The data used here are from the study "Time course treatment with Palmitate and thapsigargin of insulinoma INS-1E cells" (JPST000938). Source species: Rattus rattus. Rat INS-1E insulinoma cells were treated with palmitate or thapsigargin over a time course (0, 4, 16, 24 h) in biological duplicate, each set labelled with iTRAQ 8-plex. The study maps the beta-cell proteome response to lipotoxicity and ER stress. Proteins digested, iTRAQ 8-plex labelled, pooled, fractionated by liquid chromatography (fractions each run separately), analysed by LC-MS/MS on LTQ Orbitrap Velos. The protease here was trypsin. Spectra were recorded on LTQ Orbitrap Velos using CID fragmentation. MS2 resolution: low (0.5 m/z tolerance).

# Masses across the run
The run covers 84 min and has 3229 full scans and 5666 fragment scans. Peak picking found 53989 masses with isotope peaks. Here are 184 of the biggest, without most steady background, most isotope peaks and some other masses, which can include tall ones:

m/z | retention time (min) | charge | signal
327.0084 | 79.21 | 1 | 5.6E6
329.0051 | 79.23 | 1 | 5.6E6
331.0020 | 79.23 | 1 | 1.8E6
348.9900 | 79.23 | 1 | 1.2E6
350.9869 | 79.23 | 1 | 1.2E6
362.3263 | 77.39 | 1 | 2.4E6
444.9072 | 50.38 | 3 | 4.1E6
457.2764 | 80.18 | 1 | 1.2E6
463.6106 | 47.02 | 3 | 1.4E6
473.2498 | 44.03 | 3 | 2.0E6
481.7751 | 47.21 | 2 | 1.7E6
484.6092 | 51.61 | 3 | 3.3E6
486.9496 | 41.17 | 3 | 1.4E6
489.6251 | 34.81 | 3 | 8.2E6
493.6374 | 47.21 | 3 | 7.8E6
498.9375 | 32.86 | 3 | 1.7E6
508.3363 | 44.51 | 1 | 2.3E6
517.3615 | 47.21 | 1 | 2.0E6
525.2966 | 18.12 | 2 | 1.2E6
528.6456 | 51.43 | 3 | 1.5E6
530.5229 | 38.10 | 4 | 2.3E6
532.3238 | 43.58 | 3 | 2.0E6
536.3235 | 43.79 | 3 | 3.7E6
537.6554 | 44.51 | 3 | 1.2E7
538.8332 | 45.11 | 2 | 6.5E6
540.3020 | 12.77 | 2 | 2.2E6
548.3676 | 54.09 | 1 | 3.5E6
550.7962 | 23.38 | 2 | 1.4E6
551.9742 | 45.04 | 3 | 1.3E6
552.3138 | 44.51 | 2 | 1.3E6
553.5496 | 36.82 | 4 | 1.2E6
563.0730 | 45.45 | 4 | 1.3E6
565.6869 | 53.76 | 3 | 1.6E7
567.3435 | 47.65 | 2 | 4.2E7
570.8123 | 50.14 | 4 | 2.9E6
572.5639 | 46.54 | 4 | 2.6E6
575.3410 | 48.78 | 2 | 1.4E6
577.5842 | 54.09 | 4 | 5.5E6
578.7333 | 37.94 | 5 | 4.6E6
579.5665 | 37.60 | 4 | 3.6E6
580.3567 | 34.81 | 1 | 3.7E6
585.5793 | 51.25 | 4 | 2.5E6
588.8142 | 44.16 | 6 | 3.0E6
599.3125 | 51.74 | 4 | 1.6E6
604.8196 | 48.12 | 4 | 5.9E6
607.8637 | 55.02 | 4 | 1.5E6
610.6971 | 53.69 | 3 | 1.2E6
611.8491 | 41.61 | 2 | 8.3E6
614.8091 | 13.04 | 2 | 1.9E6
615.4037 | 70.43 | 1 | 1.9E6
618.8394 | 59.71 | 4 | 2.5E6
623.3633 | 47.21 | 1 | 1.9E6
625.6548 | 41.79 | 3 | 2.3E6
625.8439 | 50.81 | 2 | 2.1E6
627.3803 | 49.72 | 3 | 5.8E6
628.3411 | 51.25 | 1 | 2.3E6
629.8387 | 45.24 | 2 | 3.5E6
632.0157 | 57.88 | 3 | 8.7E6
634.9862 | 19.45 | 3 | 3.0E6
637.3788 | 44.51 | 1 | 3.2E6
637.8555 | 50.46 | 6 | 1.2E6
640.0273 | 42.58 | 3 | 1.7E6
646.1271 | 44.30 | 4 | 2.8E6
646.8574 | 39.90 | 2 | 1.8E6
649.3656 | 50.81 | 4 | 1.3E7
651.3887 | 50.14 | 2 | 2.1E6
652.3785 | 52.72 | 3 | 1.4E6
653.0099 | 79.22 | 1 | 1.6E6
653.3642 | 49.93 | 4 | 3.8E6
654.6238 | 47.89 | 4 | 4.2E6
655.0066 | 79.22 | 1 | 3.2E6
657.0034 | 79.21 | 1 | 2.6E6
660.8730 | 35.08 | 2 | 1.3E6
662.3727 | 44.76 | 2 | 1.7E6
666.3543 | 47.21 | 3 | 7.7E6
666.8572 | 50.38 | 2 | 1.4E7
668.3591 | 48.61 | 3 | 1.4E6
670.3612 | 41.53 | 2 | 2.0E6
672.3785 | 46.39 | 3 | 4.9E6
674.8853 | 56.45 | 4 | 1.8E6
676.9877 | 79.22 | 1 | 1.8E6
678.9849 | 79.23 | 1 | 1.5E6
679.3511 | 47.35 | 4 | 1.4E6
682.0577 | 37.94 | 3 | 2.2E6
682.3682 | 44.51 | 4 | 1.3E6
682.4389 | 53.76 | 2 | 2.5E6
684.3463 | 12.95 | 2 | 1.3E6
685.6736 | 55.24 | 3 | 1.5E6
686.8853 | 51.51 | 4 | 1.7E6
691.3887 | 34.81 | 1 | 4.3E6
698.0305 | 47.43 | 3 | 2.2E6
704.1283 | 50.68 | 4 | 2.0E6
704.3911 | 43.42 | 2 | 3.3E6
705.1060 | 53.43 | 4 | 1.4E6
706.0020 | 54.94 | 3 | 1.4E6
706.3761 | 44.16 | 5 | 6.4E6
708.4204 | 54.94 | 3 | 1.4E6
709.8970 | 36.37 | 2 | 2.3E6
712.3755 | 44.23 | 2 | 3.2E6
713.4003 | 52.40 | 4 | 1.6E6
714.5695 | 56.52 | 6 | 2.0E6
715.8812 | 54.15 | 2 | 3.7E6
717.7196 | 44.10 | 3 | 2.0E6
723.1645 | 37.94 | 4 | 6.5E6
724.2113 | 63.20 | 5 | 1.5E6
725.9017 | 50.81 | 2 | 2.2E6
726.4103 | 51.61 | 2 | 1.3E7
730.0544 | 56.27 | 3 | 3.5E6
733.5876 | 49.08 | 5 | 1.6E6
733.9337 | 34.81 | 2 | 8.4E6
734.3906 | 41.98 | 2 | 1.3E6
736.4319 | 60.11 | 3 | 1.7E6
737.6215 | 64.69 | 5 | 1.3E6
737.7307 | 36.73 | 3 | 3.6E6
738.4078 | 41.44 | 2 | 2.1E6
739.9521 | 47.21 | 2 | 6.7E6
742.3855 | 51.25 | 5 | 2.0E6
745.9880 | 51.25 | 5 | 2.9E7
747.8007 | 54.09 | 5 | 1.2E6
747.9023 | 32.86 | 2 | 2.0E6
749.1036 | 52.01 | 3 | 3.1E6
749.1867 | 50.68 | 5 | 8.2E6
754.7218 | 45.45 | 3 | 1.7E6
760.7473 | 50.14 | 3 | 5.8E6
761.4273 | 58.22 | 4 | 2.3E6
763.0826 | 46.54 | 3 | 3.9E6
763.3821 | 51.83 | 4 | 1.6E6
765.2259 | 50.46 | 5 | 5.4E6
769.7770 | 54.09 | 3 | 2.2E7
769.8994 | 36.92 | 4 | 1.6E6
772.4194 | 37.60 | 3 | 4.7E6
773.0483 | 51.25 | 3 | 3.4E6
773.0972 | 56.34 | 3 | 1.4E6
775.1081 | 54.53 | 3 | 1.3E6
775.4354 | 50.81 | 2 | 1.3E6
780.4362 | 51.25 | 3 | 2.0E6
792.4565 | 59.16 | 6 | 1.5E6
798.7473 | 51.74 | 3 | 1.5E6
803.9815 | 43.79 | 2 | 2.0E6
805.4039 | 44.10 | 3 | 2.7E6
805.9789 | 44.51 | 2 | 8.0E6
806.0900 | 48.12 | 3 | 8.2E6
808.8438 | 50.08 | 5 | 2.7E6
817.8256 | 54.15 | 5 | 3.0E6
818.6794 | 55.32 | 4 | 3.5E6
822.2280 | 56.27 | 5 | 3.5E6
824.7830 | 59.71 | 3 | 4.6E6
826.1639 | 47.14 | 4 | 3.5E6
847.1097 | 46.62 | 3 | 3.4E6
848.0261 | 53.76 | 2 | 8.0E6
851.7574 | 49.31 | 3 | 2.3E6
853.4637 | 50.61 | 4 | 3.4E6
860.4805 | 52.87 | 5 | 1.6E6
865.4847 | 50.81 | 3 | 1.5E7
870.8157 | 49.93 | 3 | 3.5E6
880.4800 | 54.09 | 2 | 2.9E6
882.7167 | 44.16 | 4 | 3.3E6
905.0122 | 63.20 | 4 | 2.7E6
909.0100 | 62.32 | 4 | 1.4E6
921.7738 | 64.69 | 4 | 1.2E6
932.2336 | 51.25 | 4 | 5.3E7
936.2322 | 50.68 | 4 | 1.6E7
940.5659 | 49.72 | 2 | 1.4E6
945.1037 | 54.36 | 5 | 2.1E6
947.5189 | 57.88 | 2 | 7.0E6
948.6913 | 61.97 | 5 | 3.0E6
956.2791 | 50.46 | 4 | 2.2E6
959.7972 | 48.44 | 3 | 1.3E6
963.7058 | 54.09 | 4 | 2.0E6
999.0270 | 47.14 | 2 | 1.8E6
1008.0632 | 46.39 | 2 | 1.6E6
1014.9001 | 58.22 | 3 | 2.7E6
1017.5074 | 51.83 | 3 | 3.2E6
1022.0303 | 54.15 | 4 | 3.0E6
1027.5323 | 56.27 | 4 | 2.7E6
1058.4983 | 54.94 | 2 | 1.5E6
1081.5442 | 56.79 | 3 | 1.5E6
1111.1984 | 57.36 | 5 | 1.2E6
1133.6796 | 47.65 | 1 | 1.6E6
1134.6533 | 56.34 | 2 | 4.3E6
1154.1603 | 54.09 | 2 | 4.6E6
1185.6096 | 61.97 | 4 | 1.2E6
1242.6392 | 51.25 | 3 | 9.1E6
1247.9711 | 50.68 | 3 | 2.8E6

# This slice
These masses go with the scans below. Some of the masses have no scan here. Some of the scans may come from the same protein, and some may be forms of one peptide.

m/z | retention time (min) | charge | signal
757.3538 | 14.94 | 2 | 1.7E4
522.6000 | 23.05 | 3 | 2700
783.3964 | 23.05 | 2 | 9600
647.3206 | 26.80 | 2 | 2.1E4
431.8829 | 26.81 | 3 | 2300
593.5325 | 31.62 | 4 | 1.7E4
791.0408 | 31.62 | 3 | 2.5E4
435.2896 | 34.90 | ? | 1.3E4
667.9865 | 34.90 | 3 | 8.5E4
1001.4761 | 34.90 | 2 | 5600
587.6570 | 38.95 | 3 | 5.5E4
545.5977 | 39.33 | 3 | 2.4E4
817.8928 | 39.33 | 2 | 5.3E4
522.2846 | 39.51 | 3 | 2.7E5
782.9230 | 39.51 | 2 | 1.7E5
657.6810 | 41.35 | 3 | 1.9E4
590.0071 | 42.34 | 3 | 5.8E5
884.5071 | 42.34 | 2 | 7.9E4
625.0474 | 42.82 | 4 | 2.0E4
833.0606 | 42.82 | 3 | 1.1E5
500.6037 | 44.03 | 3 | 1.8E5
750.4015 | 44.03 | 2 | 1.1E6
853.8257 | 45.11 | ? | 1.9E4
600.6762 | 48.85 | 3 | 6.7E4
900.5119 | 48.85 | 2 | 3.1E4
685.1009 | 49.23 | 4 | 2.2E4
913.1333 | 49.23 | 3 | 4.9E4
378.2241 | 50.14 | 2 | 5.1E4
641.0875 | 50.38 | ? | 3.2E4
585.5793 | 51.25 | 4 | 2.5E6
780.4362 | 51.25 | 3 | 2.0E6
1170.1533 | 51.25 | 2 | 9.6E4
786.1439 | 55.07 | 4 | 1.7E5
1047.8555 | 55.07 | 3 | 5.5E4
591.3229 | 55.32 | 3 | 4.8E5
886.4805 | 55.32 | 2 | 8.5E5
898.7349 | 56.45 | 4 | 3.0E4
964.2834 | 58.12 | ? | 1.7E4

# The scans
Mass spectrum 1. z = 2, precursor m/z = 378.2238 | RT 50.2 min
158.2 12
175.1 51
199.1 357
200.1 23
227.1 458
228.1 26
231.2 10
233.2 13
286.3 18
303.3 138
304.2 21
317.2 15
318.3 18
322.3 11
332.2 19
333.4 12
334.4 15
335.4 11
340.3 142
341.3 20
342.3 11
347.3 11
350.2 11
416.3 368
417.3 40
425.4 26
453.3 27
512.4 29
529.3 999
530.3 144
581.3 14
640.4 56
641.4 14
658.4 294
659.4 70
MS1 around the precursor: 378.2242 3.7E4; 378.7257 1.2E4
Best hit: [Acetyl]-SPLLGAR
Match confidence: uncertain
Could also be: [Acetyl]-SPILGAR, uncertain
Mass alone cannot separate the I and L versions.
From: Ig-like domain-containing protein (A0ABK0LI92, Rattus norvegicus)
Labelled peaks for the first candidate:
y1+: 175.1
a2+: 199.1
b2+: 227.1
y3+: 303.3
b3+: 340.3
y4+: 416.3
y4+ iso1: 417.3
b4+: 453.3
y5-NH3+: 512.4
y5+: 529.3
y5+ iso1: 530.3

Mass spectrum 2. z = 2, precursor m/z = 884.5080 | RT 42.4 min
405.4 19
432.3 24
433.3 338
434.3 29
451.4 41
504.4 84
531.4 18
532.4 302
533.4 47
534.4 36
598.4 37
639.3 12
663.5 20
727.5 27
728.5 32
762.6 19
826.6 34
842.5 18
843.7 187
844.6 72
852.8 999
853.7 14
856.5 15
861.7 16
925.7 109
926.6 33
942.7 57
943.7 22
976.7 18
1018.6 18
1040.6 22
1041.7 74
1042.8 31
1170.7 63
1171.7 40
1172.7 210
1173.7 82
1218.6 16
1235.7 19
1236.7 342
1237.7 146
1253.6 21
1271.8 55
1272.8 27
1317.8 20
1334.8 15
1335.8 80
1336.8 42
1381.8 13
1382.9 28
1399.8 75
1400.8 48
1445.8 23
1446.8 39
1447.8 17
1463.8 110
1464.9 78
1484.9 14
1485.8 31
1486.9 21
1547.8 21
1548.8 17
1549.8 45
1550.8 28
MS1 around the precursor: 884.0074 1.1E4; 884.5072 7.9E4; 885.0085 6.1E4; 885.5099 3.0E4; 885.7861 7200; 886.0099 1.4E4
Best hit: [iTRAQ8plex]-QVPVDVVEM[Oxidation]K[iTRAQ8plex]
Match confidence: secure
From: Eukaryotic translation initiation factor 3 subunit B (Eif3b, Q4G061, Rattus norvegicus)
Labelled peaks:
a1+: 405.4
b1+: 433.3
y1+: 451.4
a2+: 504.4
b2+: 532.4
b2+ iso1: 533.4
y2+: 598.4
y3+: 727.5
b4+: 728.5
b5+: 843.7
b5+ iso1: 844.6
y5+: 925.7
y5+ iso1: 926.6
b6+: 942.7
b6+ iso1: 943.7
y6+: 1040.6
b7+: 1041.7
b7+ iso1: 1042.8
b8+: 1170.7
b8+ iso1: 1171.7
y8+: 1236.7
y8+ iso1: 1237.7
y9+: 1335.8
y9+ iso1: 1336.8

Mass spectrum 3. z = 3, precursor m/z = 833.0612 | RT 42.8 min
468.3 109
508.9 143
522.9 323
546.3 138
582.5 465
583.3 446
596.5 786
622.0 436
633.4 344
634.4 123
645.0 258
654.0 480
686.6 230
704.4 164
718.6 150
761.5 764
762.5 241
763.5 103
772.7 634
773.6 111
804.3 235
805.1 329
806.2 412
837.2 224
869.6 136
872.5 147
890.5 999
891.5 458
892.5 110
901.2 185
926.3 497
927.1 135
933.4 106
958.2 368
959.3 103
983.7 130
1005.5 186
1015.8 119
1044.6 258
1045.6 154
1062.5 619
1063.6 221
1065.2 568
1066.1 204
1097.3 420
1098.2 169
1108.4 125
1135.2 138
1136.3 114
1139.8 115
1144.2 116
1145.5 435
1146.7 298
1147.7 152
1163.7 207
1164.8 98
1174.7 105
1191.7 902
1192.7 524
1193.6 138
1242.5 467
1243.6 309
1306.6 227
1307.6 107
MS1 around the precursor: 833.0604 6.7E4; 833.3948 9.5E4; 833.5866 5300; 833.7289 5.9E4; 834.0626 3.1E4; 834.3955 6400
Best hit: [iTRAQ8plex]-YDRGTFFPM[Oxidation]GDEGASSQVGR
Match confidence: secure
From: Protein deacetylase HDAC6 (Hdac6, A0A8I6GM68, Rattus norvegicus)
Labelled peaks:
b1+: 468.3
y5+: 546.3
b7++: 596.5
y6+: 633.4
y6+ iso1: 634.4
b8++ or y13-H2O++: 645.0
y13++: 654.0
y7+: 704.4
b9++ or y14-H2O++: 718.6
y8+: 761.5
y8+ iso1: 762.5
b11++: 804.3
y9+: 890.5
y9+ iso1: 891.5
y18++: 958.2
y10+: 1005.5
y19++: 1015.8
b6+: 1044.6
b6+ iso1: 1045.6
y11+: 1062.5
y11+ iso1: 1063.6
a7+: 1163.7
b7-NH3+: 1174.7
b7+: 1191.7
b7+ iso1: 1192.7
y13+: 1306.6
y13+ iso1: 1307.6

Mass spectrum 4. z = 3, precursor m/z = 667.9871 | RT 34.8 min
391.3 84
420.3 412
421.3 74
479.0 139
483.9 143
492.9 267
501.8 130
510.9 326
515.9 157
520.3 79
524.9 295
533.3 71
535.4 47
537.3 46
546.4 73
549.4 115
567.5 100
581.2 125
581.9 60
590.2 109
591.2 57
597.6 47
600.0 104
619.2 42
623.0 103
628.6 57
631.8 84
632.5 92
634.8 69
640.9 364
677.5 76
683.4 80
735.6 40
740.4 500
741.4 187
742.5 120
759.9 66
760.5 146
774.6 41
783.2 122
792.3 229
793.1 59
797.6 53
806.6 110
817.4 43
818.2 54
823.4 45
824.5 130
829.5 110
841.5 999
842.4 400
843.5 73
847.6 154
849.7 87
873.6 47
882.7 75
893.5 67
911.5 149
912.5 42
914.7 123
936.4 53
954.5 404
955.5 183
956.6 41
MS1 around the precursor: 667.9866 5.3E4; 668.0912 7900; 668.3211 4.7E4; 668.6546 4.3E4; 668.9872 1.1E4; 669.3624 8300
Best hit: [iTRAQ8plex]-DLGSM[Oxidation]SHLTGYETDR
Match confidence: secure
From: Ubiquinone biosynthesis monooxygenase COQ6, mitochondrial (Coq6, Q68FU7, Rattus norvegicus)
Labelled peaks:
y3+: 391.3
b1+: 420.3
b7-H2O++: 515.9
y4+: 520.3
b7++: 524.9
b2+: 533.3
y9++: 546.4
b9-H2O++: 623.0
b9++: 631.8
b4+: 677.5
y5+: 683.4
y13++: 735.6
y6+: 740.4
y6+ iso1: 741.4
y14++: 792.3
b12++: 806.6
y7-H2O+: 823.4
b5+: 824.5
y7+: 841.5
y7+ iso1: 842.4
b6-H2O+: 893.5
b6+: 911.5
b6+ iso1: 912.5
b14++: 914.7
y8+: 954.5
y8+ iso1: 955.5

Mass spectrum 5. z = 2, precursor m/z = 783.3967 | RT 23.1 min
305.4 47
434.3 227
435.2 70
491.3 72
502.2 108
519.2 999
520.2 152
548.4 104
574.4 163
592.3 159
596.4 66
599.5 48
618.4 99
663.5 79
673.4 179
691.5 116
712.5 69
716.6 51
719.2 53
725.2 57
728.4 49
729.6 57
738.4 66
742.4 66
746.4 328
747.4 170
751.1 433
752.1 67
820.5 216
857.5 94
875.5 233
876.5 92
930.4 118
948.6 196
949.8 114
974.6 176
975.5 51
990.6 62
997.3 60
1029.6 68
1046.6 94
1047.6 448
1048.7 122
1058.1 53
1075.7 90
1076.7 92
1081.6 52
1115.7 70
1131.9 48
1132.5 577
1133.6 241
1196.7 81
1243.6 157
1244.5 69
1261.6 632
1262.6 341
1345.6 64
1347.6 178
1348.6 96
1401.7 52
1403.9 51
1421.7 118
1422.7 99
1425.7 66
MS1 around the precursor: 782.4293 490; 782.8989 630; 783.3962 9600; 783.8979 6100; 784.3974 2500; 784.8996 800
Best hit: [iTRAQ8plex]-EGTVEQVPC[Carbamidomethyl]SR
Match confidence: secure
From: Rab proteins geranylgeranyltransferase component A 1 (Chm, P37727, Rattus norvegicus)
Labelled peaks:
b1+: 434.3
b1+ iso1: 435.2
b2+: 491.3
y4-NH3+: 502.2
y4+: 519.2
y4+ iso1: 520.2
b3-H2O+: 574.4
b3+: 592.3
y5+: 618.4
a4+: 663.5
b4-H2O+: 673.4
b4+: 691.5
y6-H2O+: 728.4
y6+: 746.4
y6+ iso1: 747.4
b5+: 820.5
y7-H2O+: 857.5
y7+: 875.5
y7+ iso1: 876.5
b6+: 948.6
b6+ iso1: 949.8
y8+: 974.6
y8+ iso1: 975.5
b7-H2O+: 1029.6
b7+: 1047.6
b7+ iso1: 1048.7
y9+: 1075.7
y10-NH3+: 1115.7
y10+: 1132.5
y10+ iso1: 1133.6

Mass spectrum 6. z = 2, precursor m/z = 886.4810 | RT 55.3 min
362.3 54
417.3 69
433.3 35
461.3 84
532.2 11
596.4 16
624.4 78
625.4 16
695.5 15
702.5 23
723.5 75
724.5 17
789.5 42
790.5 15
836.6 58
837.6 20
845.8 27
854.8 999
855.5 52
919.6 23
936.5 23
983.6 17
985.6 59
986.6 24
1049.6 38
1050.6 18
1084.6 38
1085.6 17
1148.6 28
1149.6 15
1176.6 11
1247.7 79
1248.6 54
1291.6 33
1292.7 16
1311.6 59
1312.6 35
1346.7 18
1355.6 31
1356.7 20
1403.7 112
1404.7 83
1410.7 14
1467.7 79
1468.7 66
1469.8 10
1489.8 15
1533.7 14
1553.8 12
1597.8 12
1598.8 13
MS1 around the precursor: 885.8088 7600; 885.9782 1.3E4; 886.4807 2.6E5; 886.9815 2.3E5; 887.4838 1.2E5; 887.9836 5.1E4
Best hit: [iTRAQ8plex]-GVYVLM[Oxidation]SGLDLER
Match confidence: secure
From: Isovaleryl-CoA dehydrogenase, mitochondrial (Ivd, P12007, Rattus norvegicus)
Labelled peaks:
b1+: 362.3
y3+: 417.3
a2+: 433.3
b2+: 461.3
a3+: 596.4
b3+: 624.4
b3+ iso1: 625.4
y6+: 702.5
b4+: 723.5
b4+ iso1: 724.5
y7+: 789.5
y7+ iso1: 790.5
b5+: 836.6
b5+ iso1: 837.6
y8+: 936.5
b6+: 983.6
y9+: 1049.6
y9+ iso1: 1050.6
y10+: 1148.6
y10+ iso1: 1149.6
y11+: 1311.6
y11+ iso1: 1312.6
b10+: 1355.6
b10+ iso1: 1356.7

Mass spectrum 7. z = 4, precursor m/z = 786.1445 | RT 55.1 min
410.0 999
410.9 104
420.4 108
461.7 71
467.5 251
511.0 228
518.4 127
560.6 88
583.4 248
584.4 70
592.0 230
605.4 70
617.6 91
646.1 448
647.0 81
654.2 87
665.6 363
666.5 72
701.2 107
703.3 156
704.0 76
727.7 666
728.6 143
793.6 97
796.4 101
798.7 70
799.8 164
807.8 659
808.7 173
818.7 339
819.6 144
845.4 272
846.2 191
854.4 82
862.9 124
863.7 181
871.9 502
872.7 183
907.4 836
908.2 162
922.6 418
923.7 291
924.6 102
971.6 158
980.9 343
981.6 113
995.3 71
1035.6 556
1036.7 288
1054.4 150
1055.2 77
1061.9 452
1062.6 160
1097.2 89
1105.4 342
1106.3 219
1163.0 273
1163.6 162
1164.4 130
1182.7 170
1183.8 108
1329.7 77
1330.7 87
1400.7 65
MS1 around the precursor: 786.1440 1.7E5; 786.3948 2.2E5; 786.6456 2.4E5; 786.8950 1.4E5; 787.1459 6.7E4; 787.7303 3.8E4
Best hit: [iTRAQ8plex]-DYPLELFM[Oxidation]AQC[Carbamidomethyl]YGNVSDPGK[iTRAQ8plex]GR
Match confidence: secure
From: 2-oxoisovalerate dehydrogenase subunit alpha, mitochondrial (Bckdha, P11960, Rattus norvegicus)
Labelled peaks:
y5++: 410.0
b1+: 420.4
b5++: 461.7
y6++: 467.5
y7++: 511.0
y8++: 560.6
b2+: 583.4
b2+ iso1: 584.4
y14+++: 605.4
y9++: 617.6
y10++: 646.1
y15+++: 654.2
b8++: 665.6
y11++: 727.7
b4+: 793.6
y12-H2O++: 798.7
y12++: 807.8
y5+: 818.7
y5+ iso1: 819.6
b11++: 845.4
y13++: 871.9
y14++: 907.4
b5+: 922.6
b5+ iso1: 923.7
y15++: 980.9
b6+: 1035.6
b6+ iso1: 1036.7
y16++: 1054.4
b15++: 1061.9
b16++: 1105.4
b17++: 1163.0
b7+: 1182.7
b7+ iso1: 1183.8
b8+: 1329.7
b9+: 1400.7

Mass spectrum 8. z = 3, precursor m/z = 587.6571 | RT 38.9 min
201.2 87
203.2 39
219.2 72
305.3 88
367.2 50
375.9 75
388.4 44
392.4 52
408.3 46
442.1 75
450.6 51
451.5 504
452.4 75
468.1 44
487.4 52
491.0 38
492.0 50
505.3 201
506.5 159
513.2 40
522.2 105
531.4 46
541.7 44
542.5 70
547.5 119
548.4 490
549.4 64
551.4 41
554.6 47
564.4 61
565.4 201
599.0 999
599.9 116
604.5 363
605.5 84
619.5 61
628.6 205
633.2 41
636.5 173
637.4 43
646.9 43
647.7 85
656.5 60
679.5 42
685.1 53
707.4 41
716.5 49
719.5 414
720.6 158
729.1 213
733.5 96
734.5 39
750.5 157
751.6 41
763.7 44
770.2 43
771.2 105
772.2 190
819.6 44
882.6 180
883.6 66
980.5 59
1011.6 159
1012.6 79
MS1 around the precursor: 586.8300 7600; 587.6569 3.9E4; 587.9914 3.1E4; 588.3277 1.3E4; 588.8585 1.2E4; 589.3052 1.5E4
Best hit: [iTRAQ8plex]-SLVDYENANK[iTRAQ8plex]
Match confidence: secure
From: Sorting nexin (Snx6, F7FPM8, Rattus norvegicus)
Labelled peaks:
b1+: 392.4
y1+: 451.5
y1+ iso1: 452.4
b2-H2O+: 487.4
b2+: 505.3
y6++: 522.2
y2-NH3+: 548.4
y2-NH3+ iso1: 549.4
y2+: 565.4
b8++: 599.0
b3+: 604.5
b3+ iso1: 605.5
y3+: 636.5
y3+ iso1: 637.4
b4+: 719.5
b4+ iso1: 720.6
y4-NH3+: 733.5
y4-NH3+ iso1: 734.5
y4+: 750.5
y4+ iso1: 751.6
b5+: 882.6
b5+ iso1: 883.6
b6+: 1011.6
b6+ iso1: 1012.6

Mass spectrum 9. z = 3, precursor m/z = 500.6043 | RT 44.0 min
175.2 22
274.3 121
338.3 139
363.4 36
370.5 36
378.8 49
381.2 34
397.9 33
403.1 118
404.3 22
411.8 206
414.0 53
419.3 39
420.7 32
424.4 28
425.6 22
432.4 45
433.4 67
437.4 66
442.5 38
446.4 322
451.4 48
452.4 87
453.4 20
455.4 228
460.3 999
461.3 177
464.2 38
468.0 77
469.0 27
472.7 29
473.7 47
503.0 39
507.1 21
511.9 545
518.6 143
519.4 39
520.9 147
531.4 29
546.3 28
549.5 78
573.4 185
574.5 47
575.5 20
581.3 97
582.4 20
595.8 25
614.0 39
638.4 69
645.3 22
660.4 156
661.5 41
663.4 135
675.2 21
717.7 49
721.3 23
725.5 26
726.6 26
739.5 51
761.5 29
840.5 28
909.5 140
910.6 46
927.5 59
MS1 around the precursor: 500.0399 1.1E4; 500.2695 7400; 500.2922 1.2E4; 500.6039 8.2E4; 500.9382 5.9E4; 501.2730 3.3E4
Best hit: [iTRAQ8plex]-FEGTTSLGEVR
Match confidence: secure
From: Similar to Vacuolar protein sorting 26 homolog (VPS26 protein homolog), isoform CRA_a (Vps26b, M0R4K2, Rattus norvegicus)
Labelled peaks:
y1+: 175.2
y2+: 274.3
y7++: 381.2
b5-H2O++: 411.8
b5++: 420.7
a1+: 424.4
b1+: 452.4
b1+ iso1: 453.4
b6-H2O++: 455.4
y4+: 460.3
y4+ iso1: 461.3
b7-H2O++: 511.9
b7++: 520.9
y5+: 573.4
y5+ iso1: 574.5
b2+: 581.3
b2+ iso1: 582.4
b3+: 638.4
y6+: 660.4
y6+ iso1: 661.5
b10++: 663.4
b4+: 739.5
y7+: 761.5
b5+: 840.5
b6-H2O+: 909.5
b6-H2O+ iso1: 910.6
b6+: 927.5

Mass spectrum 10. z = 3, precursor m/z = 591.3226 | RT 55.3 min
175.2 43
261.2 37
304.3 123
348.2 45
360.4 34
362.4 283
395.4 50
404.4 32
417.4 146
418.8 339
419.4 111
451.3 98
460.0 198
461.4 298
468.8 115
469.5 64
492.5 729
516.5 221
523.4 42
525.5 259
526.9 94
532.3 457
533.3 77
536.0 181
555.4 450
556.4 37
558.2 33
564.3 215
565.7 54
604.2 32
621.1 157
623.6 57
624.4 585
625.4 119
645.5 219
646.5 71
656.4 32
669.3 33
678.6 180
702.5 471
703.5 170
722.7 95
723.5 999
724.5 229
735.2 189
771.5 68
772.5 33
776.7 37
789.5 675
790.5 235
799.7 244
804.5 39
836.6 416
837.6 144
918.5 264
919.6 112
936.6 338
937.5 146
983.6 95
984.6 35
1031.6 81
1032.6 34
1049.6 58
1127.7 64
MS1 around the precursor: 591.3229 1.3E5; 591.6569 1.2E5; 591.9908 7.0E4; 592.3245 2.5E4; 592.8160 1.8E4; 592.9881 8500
Same neutral mass as scan 6, in a different charge state and at about the same time. Recurring here: that scan's b4+, b5+, b6+, y3+, y6+, y7+, y8+ and y9+.
Best hit: [iTRAQ8plex]-GVYVLM[Oxidation]SGLDLER
Match confidence: secure
From: Isovaleryl-CoA dehydrogenase, mitochondrial (Ivd, P12007, Rattus norvegicus)
Labelled peaks:
y1+: 175.2
y2+: 304.3
b1+: 362.4
y7++: 395.4
y3+: 417.4
y8-H2O++: 460.0
b2+: 461.4
y8++: 468.8
b6++: 492.5
y9-H2O++: 516.5
y9++: 525.5
b7-H2O++: 526.9
y4+: 532.3
y4+ iso1: 533.3
b7++: 536.0
b8-H2O++: 555.4
b8++: 564.3
b9++: 621.1
b3+: 624.4
b3+ iso1: 625.4
y5+: 645.5
y5+ iso1: 646.5
y11++: 656.4
b10++: 678.6
y6+: 702.5
y6+ iso1: 703.5
b4+: 723.5
b4+ iso1: 724.5
b11++: 735.2
y7-H2O+: 771.5
y7+: 789.5
y7+ iso1: 790.5
b12++: 799.7
b5+: 836.6
b5+ iso1: 837.6
y8-H2O+: 918.5
y8-H2O+ iso1: 919.6
y8+: 936.6
y8+ iso1: 937.5
b6+: 983.6
b6+ iso1: 984.6
y9-H2O+: 1031.6
y9+: 1049.6
b8+: 1127.7

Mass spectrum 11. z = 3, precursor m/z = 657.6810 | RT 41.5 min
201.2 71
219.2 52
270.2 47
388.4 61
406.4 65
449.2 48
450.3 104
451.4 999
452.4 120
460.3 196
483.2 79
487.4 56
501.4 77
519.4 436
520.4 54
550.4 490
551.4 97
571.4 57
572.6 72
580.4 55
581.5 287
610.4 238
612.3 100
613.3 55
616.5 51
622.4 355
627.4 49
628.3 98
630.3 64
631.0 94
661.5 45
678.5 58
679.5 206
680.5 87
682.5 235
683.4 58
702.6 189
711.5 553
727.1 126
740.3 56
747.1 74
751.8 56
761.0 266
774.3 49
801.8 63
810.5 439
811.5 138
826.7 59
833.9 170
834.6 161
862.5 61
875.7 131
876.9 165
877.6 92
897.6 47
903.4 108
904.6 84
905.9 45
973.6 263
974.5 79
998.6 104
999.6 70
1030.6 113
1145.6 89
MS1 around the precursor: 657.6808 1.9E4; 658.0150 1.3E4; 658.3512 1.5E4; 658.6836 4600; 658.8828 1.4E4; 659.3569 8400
Best hit: [iTRAQ8plex]-TIYQYGDM[Oxidation]EVK[iTRAQ8plex]
Match confidence: secure
From: Stathmin-3 (Stmn3, Q9JHU6, Rattus norvegicus)
Labelled peaks:
b1+: 406.4
y1+: 451.4
y1+ iso1: 452.4
b5++: 487.4
b2-H2O+: 501.4
b2+: 519.4
b2+ iso1: 520.4
y2+: 550.4
y2+ iso1: 551.4
y7++: 581.5
y3-H2O+: 661.5
y3+: 679.5
y3+ iso1: 680.5
b3+: 682.5
b3+ iso1: 683.4
b9-H2O++: 702.6
b9++: 711.5
y9++: 727.1
b10++: 761.0
b4+: 810.5
b4+ iso1: 811.5
b5+: 973.6
b5+ iso1: 974.5
y6+: 998.6
y6+ iso1: 999.6
b6+: 1030.6
b7+: 1145.6

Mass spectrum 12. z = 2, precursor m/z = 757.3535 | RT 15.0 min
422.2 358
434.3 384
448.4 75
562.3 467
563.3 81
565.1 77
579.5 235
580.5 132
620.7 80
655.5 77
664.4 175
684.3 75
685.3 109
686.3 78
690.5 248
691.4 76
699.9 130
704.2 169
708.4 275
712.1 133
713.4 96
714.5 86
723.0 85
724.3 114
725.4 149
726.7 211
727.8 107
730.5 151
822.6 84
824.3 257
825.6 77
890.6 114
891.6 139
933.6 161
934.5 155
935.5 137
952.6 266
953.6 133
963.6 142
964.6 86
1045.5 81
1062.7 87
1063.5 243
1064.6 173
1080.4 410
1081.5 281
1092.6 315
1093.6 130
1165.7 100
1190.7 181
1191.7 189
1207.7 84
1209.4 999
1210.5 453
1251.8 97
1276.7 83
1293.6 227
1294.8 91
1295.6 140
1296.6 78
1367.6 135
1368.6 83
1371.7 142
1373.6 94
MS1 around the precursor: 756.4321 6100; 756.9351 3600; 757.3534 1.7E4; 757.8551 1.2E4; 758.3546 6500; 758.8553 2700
Best hit: [iTRAQ8plex]-EQQC[Carbamidomethyl]LESC[Carbamidomethyl]R
Match confidence: secure
From: Kunitz-type protease inhibitor 1 (Spint1, F7ERY9, Rattus norvegicus)
Labelled peaks:
y3+: 422.2
b1+: 434.3
b2+: 562.3
b2+ iso1: 563.3
y5+: 664.4
b3+: 690.5
b3+ iso1: 691.4
y6+: 824.3
y7+: 952.6
y7+ iso1: 953.6
b5+: 963.6
b5+ iso1: 964.6
y8-NH3+: 1063.5
y8-NH3+ iso1: 1064.6
y8+: 1080.4
y8+ iso1: 1081.5
b6+: 1092.6
b6+ iso1: 1093.6

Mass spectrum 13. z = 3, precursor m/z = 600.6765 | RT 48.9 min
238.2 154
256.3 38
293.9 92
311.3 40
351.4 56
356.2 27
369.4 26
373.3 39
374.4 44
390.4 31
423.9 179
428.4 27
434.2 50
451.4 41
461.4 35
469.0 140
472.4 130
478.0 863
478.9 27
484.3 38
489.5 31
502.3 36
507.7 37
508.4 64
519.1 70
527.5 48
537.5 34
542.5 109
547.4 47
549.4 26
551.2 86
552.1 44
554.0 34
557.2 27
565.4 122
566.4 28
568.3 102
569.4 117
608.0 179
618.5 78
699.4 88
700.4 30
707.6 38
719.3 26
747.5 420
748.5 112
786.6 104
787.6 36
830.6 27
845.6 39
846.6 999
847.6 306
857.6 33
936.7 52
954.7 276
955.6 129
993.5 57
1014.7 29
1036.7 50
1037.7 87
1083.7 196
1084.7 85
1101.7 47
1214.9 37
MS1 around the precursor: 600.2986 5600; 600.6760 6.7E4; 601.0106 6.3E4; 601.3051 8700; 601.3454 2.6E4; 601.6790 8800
Best hit: [iTRAQ8plex]-ELAEVPASIPVNTR
Match confidence: secure
From: Leucine-rich repeat-containing protein 4B (Lrrc4b, P0CC10, Rattus norvegicus)
Labelled peaks:
y5++: 293.9
y3-NH3+: 373.3
y3+: 390.4
b5++: 423.9
b1+: 434.2
y9-H2O++: 469.0
y4-NH3+ or b6++: 472.4
y9++: 478.0
y4+: 489.5
y10++: 527.5
b8-H2O++: 542.5
b2+: 547.4
b8++: 551.2
y5-H2O+: 568.3
y5-NH3+: 569.4
b9++: 608.0
b3+: 618.5
y6+: 699.4
y6+ iso1: 700.4
b4+: 747.5
b4+ iso1: 748.5
y7+: 786.6
y7+ iso1: 787.6
b5+: 846.6
b5+ iso1: 847.6
y8+: 857.6
y9-H2O+: 936.7
y9+: 954.7
y9+ iso1: 955.6
b7+: 1014.7
y10-NH3+: 1036.7
b8-H2O+: 1083.7
b8-H2O+ iso1: 1084.7
b8+: 1101.7
b9+: 1214.9

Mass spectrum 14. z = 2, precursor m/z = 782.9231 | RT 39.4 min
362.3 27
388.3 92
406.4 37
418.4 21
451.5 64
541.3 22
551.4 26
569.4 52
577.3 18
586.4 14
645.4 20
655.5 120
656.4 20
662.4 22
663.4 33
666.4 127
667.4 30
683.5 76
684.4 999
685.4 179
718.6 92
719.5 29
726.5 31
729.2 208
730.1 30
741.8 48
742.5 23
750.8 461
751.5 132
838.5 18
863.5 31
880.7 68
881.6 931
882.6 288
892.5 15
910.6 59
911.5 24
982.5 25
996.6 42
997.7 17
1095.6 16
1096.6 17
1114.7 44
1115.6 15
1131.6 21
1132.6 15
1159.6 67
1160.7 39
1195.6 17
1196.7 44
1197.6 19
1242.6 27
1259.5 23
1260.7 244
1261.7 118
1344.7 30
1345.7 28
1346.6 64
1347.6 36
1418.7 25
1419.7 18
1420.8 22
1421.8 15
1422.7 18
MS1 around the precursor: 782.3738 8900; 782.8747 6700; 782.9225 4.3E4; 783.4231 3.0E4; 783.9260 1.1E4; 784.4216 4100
Best hit: [iTRAQ8plex]-TYDPEGFK[iTRAQ8plex]
Match confidence: secure
From: Diphosphoinositol polyphosphate phosphohydrolase 3-alpha (Nudt11, D3ZYH3, Rattus norvegicus)
Labelled peaks:
b1+: 406.4
y1+: 451.5
a2+: 541.3
b2-H2O+: 551.4
b2+: 569.4
y3+: 655.5
b3-H2O+: 666.4
b3+: 684.4
b3+ iso1: 685.4
y5-H2O+: 863.5
y5+: 881.6
y5+ iso1: 882.6
b5-H2O+: 892.5
b5+: 910.6
b5+ iso1: 911.5
y6+: 996.6
y6+ iso1: 997.7
b7-H2O+: 1096.6
b7+: 1114.7
b7+ iso1: 1115.6
y7+: 1159.6
y7+ iso1: 1160.7

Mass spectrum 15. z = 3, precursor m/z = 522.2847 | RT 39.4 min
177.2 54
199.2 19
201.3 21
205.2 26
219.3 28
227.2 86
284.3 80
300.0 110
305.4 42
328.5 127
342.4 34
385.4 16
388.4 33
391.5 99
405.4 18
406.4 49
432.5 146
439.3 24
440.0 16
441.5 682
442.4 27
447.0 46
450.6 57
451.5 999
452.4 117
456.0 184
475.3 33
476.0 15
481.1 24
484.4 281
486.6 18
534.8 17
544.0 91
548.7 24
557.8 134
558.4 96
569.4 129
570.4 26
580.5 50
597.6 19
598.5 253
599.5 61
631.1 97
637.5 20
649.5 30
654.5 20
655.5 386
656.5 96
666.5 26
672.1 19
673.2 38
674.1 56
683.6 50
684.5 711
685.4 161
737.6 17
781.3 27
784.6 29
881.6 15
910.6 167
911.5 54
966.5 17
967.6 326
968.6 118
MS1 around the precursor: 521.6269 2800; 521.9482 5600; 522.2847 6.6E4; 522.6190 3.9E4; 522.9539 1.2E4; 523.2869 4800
Same neutral mass as scan 14, at another charge and at about the same time. Recurring here: scan 14's b1+, b2+, b3+, b5+, y1+, y3+ and y5+.
Best hit: [iTRAQ8plex]-TYDPEGFK[iTRAQ8plex]
Match confidence: secure
From: Diphosphoinositol polyphosphate phosphohydrolase 3-alpha (Nudt11, D3ZYH3, Rattus norvegicus)
Labelled peaks:
y2++: 300.0
y3++: 328.5
b4++: 391.5
b1+: 406.4
y5-H2O++: 432.5
y5++: 441.5
b5-H2O++: 447.0
y1+: 451.5
y1+ iso1: 452.4
b5++: 456.0
b6-H2O++: 475.3
b6++: 484.4
b7++: 557.8
b2+: 569.4
b2+ iso1: 570.4
y2+: 598.5
y2+ iso1: 599.5
y3+: 655.5
b3-H2O+: 666.5
b3+: 684.5
b3+ iso1: 685.4
b4+: 781.3
y4+: 784.6
y5+: 881.6
b5+: 910.6
b5+ iso1: 911.5
b6+: 967.6
b6+ iso1: 968.6

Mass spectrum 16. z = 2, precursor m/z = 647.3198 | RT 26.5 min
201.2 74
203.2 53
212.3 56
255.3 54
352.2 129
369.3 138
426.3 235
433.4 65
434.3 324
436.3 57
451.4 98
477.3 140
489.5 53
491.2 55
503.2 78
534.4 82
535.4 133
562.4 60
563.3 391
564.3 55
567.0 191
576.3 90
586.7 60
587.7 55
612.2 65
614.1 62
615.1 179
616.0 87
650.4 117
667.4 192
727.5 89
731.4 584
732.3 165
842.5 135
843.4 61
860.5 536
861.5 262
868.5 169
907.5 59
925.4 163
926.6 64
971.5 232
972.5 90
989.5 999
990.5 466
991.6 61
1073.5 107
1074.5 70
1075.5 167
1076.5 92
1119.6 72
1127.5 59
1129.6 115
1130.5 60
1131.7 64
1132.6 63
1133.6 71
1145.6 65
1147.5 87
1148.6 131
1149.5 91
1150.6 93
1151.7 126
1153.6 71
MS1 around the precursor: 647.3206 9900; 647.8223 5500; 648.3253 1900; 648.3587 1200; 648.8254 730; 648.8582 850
Best hit: [iTRAQ8plex]-EESW[Dioxidation]GPPR
Match confidence: probable
From: Eukaryotic translation initiation factor 3 subunit A (Eif3a, Q1JU68, Rattus norvegicus)
Labelled peaks:
y2-NH3+: 255.3
y3-NH3+: 352.2
y3+: 369.3
y4+: 426.3
b1+: 434.3
a2+: 535.4
b2+: 563.3
b2+ iso1: 564.3
b3+: 650.4
y6+: 731.4
y6+ iso1: 732.3
y7+: 860.5
y7+ iso1: 861.5
b4+: 868.5
b5-H2O+: 907.5
b5+: 925.4
b7+: 1119.6

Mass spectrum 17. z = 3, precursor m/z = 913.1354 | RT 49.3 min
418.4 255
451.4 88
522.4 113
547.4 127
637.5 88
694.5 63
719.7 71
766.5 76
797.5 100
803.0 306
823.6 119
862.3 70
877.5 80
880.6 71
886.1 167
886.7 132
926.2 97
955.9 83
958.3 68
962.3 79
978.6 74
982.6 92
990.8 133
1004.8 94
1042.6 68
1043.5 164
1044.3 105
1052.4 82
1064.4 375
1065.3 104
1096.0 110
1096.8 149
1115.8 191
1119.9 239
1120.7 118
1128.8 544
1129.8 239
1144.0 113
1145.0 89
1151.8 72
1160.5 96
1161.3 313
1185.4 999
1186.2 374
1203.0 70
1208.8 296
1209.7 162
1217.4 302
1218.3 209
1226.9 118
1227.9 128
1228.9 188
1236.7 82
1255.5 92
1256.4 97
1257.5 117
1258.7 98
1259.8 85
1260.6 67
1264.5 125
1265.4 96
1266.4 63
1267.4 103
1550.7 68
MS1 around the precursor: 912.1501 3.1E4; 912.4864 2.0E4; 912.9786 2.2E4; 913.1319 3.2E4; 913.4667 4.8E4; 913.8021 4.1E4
Best hit: [iTRAQ8plex]-IEFEQTLAANEQAGPINREM[Oxidation]R
Match confidence: probable
From: E3 ubiquitin protein ligase (Rnf20, D3ZYQ9, Rattus norvegicus)
Labelled peaks:
b1+: 418.4
y3+: 451.4
b2+: 547.4
b3+: 694.5
b4+: 823.6
y17++: 958.3
y9-NH3+: 1042.6
b6+: 1052.4
y19++: 1096.0
b18++: 1144.0
y20-H2O++: 1151.8
y20++: 1160.5
b19++: 1208.8
b8+: 1236.7
b11+: 1550.7

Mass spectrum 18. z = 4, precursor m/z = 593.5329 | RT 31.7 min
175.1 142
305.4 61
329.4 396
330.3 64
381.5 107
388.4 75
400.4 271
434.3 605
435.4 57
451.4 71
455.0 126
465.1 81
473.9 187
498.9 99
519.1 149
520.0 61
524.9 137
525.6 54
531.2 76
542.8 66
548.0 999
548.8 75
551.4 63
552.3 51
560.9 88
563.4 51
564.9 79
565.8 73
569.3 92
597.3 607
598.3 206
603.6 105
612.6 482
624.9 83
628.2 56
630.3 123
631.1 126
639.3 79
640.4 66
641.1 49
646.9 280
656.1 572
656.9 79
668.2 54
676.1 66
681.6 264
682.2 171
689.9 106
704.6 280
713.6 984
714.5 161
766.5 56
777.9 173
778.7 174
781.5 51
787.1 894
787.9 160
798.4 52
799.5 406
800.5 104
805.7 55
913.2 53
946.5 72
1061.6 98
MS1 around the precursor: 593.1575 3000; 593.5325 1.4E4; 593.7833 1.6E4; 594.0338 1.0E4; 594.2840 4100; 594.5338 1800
Best hit: [iTRAQ8plex]-EYW[Dioxidation]MDSEGEM[Oxidation]K[iTRAQ8plex]PGR
Match confidence: favoured
Could also be: [iTRAQ8plex]-EYWM[Dioxidation]DSEGEM[Oxidation]K[iTRAQ8plex]PGR, outside chance
Same sequence; the site is what is uncertain.
From: Activated RNA polymerase II transcriptional coactivator p15 (Sub1, Q63396, Rattus norvegicus)
Labelled peaks for the first candidate:
y1+: 175.1
y3+: 329.4
y4++: 381.5
b1+: 434.3
b1+ iso1: 435.4
y5++: 455.0
b4++: 473.9
y7++: 548.0
a2+: 569.3
b2+: 597.3
b2+ iso1: 598.3
y8++: 612.6
b7-H2O++: 630.3
b7++: 639.3
y13+++ or y9-H2O++: 646.9
y9++: 656.1
y10-H2O++: 704.6
y10++: 713.6
b4+: 946.5
b5+: 1061.6

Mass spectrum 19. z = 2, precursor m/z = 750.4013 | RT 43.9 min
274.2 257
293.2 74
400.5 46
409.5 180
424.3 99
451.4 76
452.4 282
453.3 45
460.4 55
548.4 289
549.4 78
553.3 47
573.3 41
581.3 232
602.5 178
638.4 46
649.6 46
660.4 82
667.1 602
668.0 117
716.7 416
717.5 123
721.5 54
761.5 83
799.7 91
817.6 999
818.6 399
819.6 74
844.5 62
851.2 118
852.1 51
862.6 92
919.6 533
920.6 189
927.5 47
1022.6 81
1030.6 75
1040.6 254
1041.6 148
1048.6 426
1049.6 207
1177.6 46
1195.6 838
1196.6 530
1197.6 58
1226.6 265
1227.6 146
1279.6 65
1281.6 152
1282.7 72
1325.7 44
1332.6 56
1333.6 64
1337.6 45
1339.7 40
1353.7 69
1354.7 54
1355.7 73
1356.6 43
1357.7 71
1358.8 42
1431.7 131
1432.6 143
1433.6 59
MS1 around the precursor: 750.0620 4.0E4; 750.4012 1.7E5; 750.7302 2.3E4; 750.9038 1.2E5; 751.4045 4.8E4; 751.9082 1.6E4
The same neutral mass as scan 9, at another charge and at about the same time. Recurring here: scan 9's b1+, b2+, b3+, b6+, y2+, y5+, y6+ and y7+.
Best hit: [iTRAQ8plex]-FEGTTSLGEVR
Match confidence: secure
From: Similar to Vacuolar protein sorting 26 homolog (VPS26 protein homolog), isoform CRA_a (Vps26b, M0R4K2, Rattus norvegicus)
Labelled peaks:
y2+: 274.2
a1+: 424.3
b1+: 452.4
b1+ iso1: 453.3
a2+: 553.3
y5+: 573.3
b2+: 581.3
b3+: 638.4
y6+: 660.4
b4-H2O+: 721.5
y7+: 761.5
y8-H2O+: 844.5
y8+: 862.6
y9+: 919.6
y9+ iso1: 920.6
b6+: 927.5
b7-H2O+: 1022.6
y10-H2O+: 1030.6
b7+: 1040.6
b7+ iso1: 1041.6
y10+: 1048.6
y10+ iso1: 1049.6
b9+: 1226.6
b9+ iso1: 1227.6
b10+: 1325.7

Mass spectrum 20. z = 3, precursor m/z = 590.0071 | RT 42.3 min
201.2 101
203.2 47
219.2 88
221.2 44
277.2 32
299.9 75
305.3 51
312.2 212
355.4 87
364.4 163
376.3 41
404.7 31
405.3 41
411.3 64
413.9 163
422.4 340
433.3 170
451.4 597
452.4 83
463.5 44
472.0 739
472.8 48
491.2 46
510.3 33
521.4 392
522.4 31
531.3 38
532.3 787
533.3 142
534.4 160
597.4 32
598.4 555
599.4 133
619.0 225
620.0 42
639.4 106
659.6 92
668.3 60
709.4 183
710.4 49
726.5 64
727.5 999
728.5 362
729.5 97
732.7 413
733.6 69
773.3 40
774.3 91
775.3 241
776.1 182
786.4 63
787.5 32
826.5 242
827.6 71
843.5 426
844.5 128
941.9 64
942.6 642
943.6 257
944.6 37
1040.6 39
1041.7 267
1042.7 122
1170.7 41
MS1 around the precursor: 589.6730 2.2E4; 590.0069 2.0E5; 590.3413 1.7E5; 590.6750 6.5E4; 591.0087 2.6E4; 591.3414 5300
Same neutral mass as scan 2, in a different charge state and at about the same time. The peaks in common include scan 2's b5+, b6+, b7+, b8+, y1+, y2+, y3+ and y6+.
Best hit: [iTRAQ8plex]-QVPVDVVEM[Oxidation]K[iTRAQ8plex]
Match confidence: secure
From: Eukaryotic translation initiation factor 3 subunit B (Eif3b, Q4G061, Rattus norvegicus)
Labelled peaks:
y2++: 299.9
y3++: 364.4
a1+: 405.3
b5++: 422.4
b1+: 433.3
y1+: 451.4
y1+ iso1: 452.4
b6++: 472.0
b2+: 532.3
b2+ iso1: 533.3
y2+: 598.4
y2+ iso1: 599.4
y8++: 619.0
b9++ or y9-H2O++: 659.6
y3-H2O+: 709.4
y3+: 727.5
y4+: 826.5
y4+ iso1: 827.6
b5+: 843.5
b5+ iso1: 844.5
b6+: 942.6
b6+ iso1: 943.6
y6+: 1040.6
b7+: 1041.7
b7+ iso1: 1042.7
b8+: 1170.7

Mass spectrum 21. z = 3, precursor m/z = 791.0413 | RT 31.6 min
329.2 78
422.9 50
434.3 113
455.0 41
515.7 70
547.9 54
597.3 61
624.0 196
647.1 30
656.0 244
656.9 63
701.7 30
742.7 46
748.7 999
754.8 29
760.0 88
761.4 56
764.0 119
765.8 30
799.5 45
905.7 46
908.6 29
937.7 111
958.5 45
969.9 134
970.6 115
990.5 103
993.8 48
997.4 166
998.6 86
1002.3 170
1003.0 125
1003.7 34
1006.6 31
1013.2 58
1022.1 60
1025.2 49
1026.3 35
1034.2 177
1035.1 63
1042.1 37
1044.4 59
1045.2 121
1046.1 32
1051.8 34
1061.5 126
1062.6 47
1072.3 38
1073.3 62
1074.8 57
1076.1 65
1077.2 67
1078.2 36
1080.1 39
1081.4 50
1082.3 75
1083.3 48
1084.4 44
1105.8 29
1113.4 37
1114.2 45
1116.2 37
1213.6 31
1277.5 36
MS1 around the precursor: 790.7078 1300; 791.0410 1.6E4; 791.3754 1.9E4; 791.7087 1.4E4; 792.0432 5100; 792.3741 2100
Best hit: [iTRAQ8plex]-EYW[Dioxidation]MDSEGEM[Oxidation]K[iTRAQ8plex]PGR
Match confidence: favoured
Could also be: [iTRAQ8plex]-EYWM[Dioxidation]DSEGEM[Oxidation]K[iTRAQ8plex]PGR, outside chance
Same sequence; the site is what is uncertain.
From: Activated RNA polymerase II transcriptional coactivator p15 (Sub1, Q63396, Rattus norvegicus)
Labelled peaks for the first candidate:
y3+: 329.2
b1+: 434.3
y7++: 547.9
b2+: 597.3
y9++: 656.0
y4+: 761.4
y5+: 908.6
y13++: 969.9
b11++: 1022.1
b5+: 1061.5
b5+ iso1: 1062.6
b7+: 1277.5

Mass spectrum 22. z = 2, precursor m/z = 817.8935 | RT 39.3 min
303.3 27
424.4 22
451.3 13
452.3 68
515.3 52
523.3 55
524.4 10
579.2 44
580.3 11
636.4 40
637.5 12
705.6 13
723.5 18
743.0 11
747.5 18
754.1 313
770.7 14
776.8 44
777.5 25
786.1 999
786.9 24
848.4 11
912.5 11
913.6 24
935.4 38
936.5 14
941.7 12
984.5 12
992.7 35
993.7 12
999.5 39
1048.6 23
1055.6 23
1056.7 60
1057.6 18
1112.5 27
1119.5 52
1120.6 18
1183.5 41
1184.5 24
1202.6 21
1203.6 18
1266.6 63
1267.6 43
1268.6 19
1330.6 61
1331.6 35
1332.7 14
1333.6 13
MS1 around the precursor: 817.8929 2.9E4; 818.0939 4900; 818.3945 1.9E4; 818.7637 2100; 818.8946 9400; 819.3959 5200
Best hit: [iTRAQ8plex]-FALSAM[Oxidation]DM[Oxidation]EQR
Match confidence: secure
From: Glutaminase kidney isoform, mitochondrial (Gls, P13264, Rattus norvegicus)
Labelled peaks:
y2+: 303.3
a1+: 424.4
b1+: 452.3
b2+: 523.3
b2+ iso1: 524.4
y4+: 579.2
y4+ iso1: 580.3
b3+: 636.4
b3+ iso1: 637.5
b4+: 723.5
b5-NH3+: 777.5
a6+: 913.6
y8+: 999.5
b7+: 1056.7
b7+ iso1: 1057.6
y9+: 1112.5
y10+: 1183.5
y10+ iso1: 1184.5

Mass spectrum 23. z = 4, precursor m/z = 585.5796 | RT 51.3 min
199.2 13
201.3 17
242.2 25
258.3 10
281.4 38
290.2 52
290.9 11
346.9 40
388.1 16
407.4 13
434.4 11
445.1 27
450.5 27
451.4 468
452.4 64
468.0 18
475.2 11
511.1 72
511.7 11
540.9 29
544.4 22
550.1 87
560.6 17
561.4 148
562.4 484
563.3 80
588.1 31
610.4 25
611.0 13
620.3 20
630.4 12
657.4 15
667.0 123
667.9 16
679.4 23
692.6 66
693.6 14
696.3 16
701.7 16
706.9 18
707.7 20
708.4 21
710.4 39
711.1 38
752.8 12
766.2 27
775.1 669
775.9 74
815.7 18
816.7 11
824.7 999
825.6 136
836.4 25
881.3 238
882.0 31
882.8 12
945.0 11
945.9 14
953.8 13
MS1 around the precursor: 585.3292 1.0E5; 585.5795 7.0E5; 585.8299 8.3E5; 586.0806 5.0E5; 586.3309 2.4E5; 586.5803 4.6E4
Best hit: [iTRAQ8plex]-EGESEINRISEVLQK[iTRAQ8plex]
Match confidence: secure
From: Cytoskeleton-associated protein 4 (Ckap4, D3ZH41, Rattus norvegicus)
Labelled peaks:
y2++: 290.2
y3++: 346.9
y1+: 451.4
y1+ iso1: 452.4
y2-NH3+: 562.4
y2-NH3+ iso1: 563.3
b8++: 610.4
b9++: 667.0
y3+: 692.6
y3+ iso1: 693.6
b10++: 710.4
b11++: 775.1
b12++: 824.7
b5+: 836.4
b13++: 881.3

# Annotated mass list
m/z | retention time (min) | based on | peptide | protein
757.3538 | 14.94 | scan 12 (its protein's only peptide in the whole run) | [iTRAQ8plex]-EQQC[Carbamidomethyl]LESC[Carbamidomethyl]R | Spint1 (rests on one peptide)
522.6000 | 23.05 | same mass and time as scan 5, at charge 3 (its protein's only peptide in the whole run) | [iTRAQ8plex]-EGTVEQVPC[Carbamidomethyl]SR | Chm (rests on one peptide)
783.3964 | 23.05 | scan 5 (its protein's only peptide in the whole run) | [iTRAQ8plex]-EGTVEQVPC[Carbamidomethyl]SR | Chm (rests on one peptide)
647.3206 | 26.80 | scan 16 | [iTRAQ8plex]-EESW[Dioxidation]GPPR | Eif3a
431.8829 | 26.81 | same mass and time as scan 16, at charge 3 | [iTRAQ8plex]-EESW[Dioxidation]GPPR | Eif3a
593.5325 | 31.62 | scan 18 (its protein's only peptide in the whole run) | [iTRAQ8plex]-EYW[Dioxidation]MDSEGEM[Oxidation]K[iTRAQ8plex]PGR (site uncertain) | Sub1 (rests on one peptide)
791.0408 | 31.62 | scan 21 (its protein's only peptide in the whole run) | [iTRAQ8plex]-EYW[Dioxidation]MDSEGEM[Oxidation]K[iTRAQ8plex]PGR (site uncertain) | Sub1 (rests on one peptide)
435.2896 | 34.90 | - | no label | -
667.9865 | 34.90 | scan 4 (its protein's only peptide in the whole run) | [iTRAQ8plex]-DLGSM[Oxidation]SHLTGYETDR | Coq6 (rests on one peptide)
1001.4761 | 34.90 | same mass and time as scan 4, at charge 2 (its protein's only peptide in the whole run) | [iTRAQ8plex]-DLGSM[Oxidation]SHLTGYETDR | Coq6 (rests on one peptide)
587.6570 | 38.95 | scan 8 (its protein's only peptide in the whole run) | [iTRAQ8plex]-SLVDYENANK[iTRAQ8plex] | Snx6 (rests on one peptide)
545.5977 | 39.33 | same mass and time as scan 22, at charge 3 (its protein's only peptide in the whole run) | [iTRAQ8plex]-FALSAM[Oxidation]DM[Oxidation]EQR | Gls (rests on one peptide)
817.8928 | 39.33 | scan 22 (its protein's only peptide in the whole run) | [iTRAQ8plex]-FALSAM[Oxidation]DM[Oxidation]EQR | Gls (rests on one peptide)
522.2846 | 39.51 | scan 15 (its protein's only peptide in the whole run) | [iTRAQ8plex]-TYDPEGFK[iTRAQ8plex] | Nudt11 (rests on one peptide)
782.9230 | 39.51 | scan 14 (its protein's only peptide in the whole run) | [iTRAQ8plex]-TYDPEGFK[iTRAQ8plex] | Nudt11 (rests on one peptide)
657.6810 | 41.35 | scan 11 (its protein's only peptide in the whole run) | [iTRAQ8plex]-TIYQYGDM[Oxidation]EVK[iTRAQ8plex] | Stmn3 (rests on one peptide)
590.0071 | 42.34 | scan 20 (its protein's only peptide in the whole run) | [iTRAQ8plex]-QVPVDVVEM[Oxidation]K[iTRAQ8plex] | Eif3b (rests on one peptide)
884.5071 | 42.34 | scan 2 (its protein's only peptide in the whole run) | [iTRAQ8plex]-QVPVDVVEM[Oxidation]K[iTRAQ8plex] | Eif3b (rests on one peptide)
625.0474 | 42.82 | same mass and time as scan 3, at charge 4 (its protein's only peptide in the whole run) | [iTRAQ8plex]-YDRGTFFPM[Oxidation]GDEGASSQVGR | Hdac6 (rests on one peptide)
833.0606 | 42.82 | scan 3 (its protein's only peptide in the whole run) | [iTRAQ8plex]-YDRGTFFPM[Oxidation]GDEGASSQVGR | Hdac6 (rests on one peptide)
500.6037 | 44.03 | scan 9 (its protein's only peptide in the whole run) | [iTRAQ8plex]-FEGTTSLGEVR | Vps26b (rests on one peptide)
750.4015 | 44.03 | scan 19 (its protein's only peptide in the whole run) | [iTRAQ8plex]-FEGTTSLGEVR | Vps26b (rests on one peptide)
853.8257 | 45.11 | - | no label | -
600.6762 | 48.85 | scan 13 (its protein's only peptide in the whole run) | [iTRAQ8plex]-ELAEVPASIPVNTR | Lrrc4b (rests on one peptide)
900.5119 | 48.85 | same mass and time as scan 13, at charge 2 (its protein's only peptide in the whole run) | [iTRAQ8plex]-ELAEVPASIPVNTR | Lrrc4b (rests on one peptide)
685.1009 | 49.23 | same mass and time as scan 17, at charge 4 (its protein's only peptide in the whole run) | [iTRAQ8plex]-IEFEQTLAANEQAGPINREM[Oxidation]R | Rnf20 (rests on one peptide)
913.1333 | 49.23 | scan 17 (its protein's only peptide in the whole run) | [iTRAQ8plex]-IEFEQTLAANEQAGPINREM[Oxidation]R | Rnf20 (rests on one peptide)
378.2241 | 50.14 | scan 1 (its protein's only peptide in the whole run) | [Acetyl]-SPLLGAR (I or L uncertain) | Ig-like domain-containing protein (A0ABK0LI92) (rests on one peptide)
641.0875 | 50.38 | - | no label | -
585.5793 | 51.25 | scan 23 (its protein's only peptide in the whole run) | [iTRAQ8plex]-EGESEINRISEVLQK[iTRAQ8plex] | Ckap4 (rests on one peptide)
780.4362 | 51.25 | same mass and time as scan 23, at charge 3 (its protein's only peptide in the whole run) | [iTRAQ8plex]-EGESEINRISEVLQK[iTRAQ8plex] | Ckap4 (rests on one peptide)
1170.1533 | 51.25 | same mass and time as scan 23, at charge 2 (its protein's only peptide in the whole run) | [iTRAQ8plex]-EGESEINRISEVLQK[iTRAQ8plex] | Ckap4 (rests on one peptide)
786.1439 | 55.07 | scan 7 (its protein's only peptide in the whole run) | [iTRAQ8plex]-DYPLELFM[Oxidation]AQC[Carbamidomethyl]YGNVSDPGK[iTRAQ8plex]GR | Bckdha (rests on one peptide)
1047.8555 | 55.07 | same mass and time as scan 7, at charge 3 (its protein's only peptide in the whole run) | [iTRAQ8plex]-DYPLELFM[Oxidation]AQC[Carbamidomethyl]YGNVSDPGK[iTRAQ8plex]GR | Bckdha (rests on one peptide)
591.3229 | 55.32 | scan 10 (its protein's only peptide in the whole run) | [iTRAQ8plex]-GVYVLM[Oxidation]SGLDLER | Ivd (rests on one peptide)
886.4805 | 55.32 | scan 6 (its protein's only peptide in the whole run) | [iTRAQ8plex]-GVYVLM[Oxidation]SGLDLER | Ivd (rests on one peptide)
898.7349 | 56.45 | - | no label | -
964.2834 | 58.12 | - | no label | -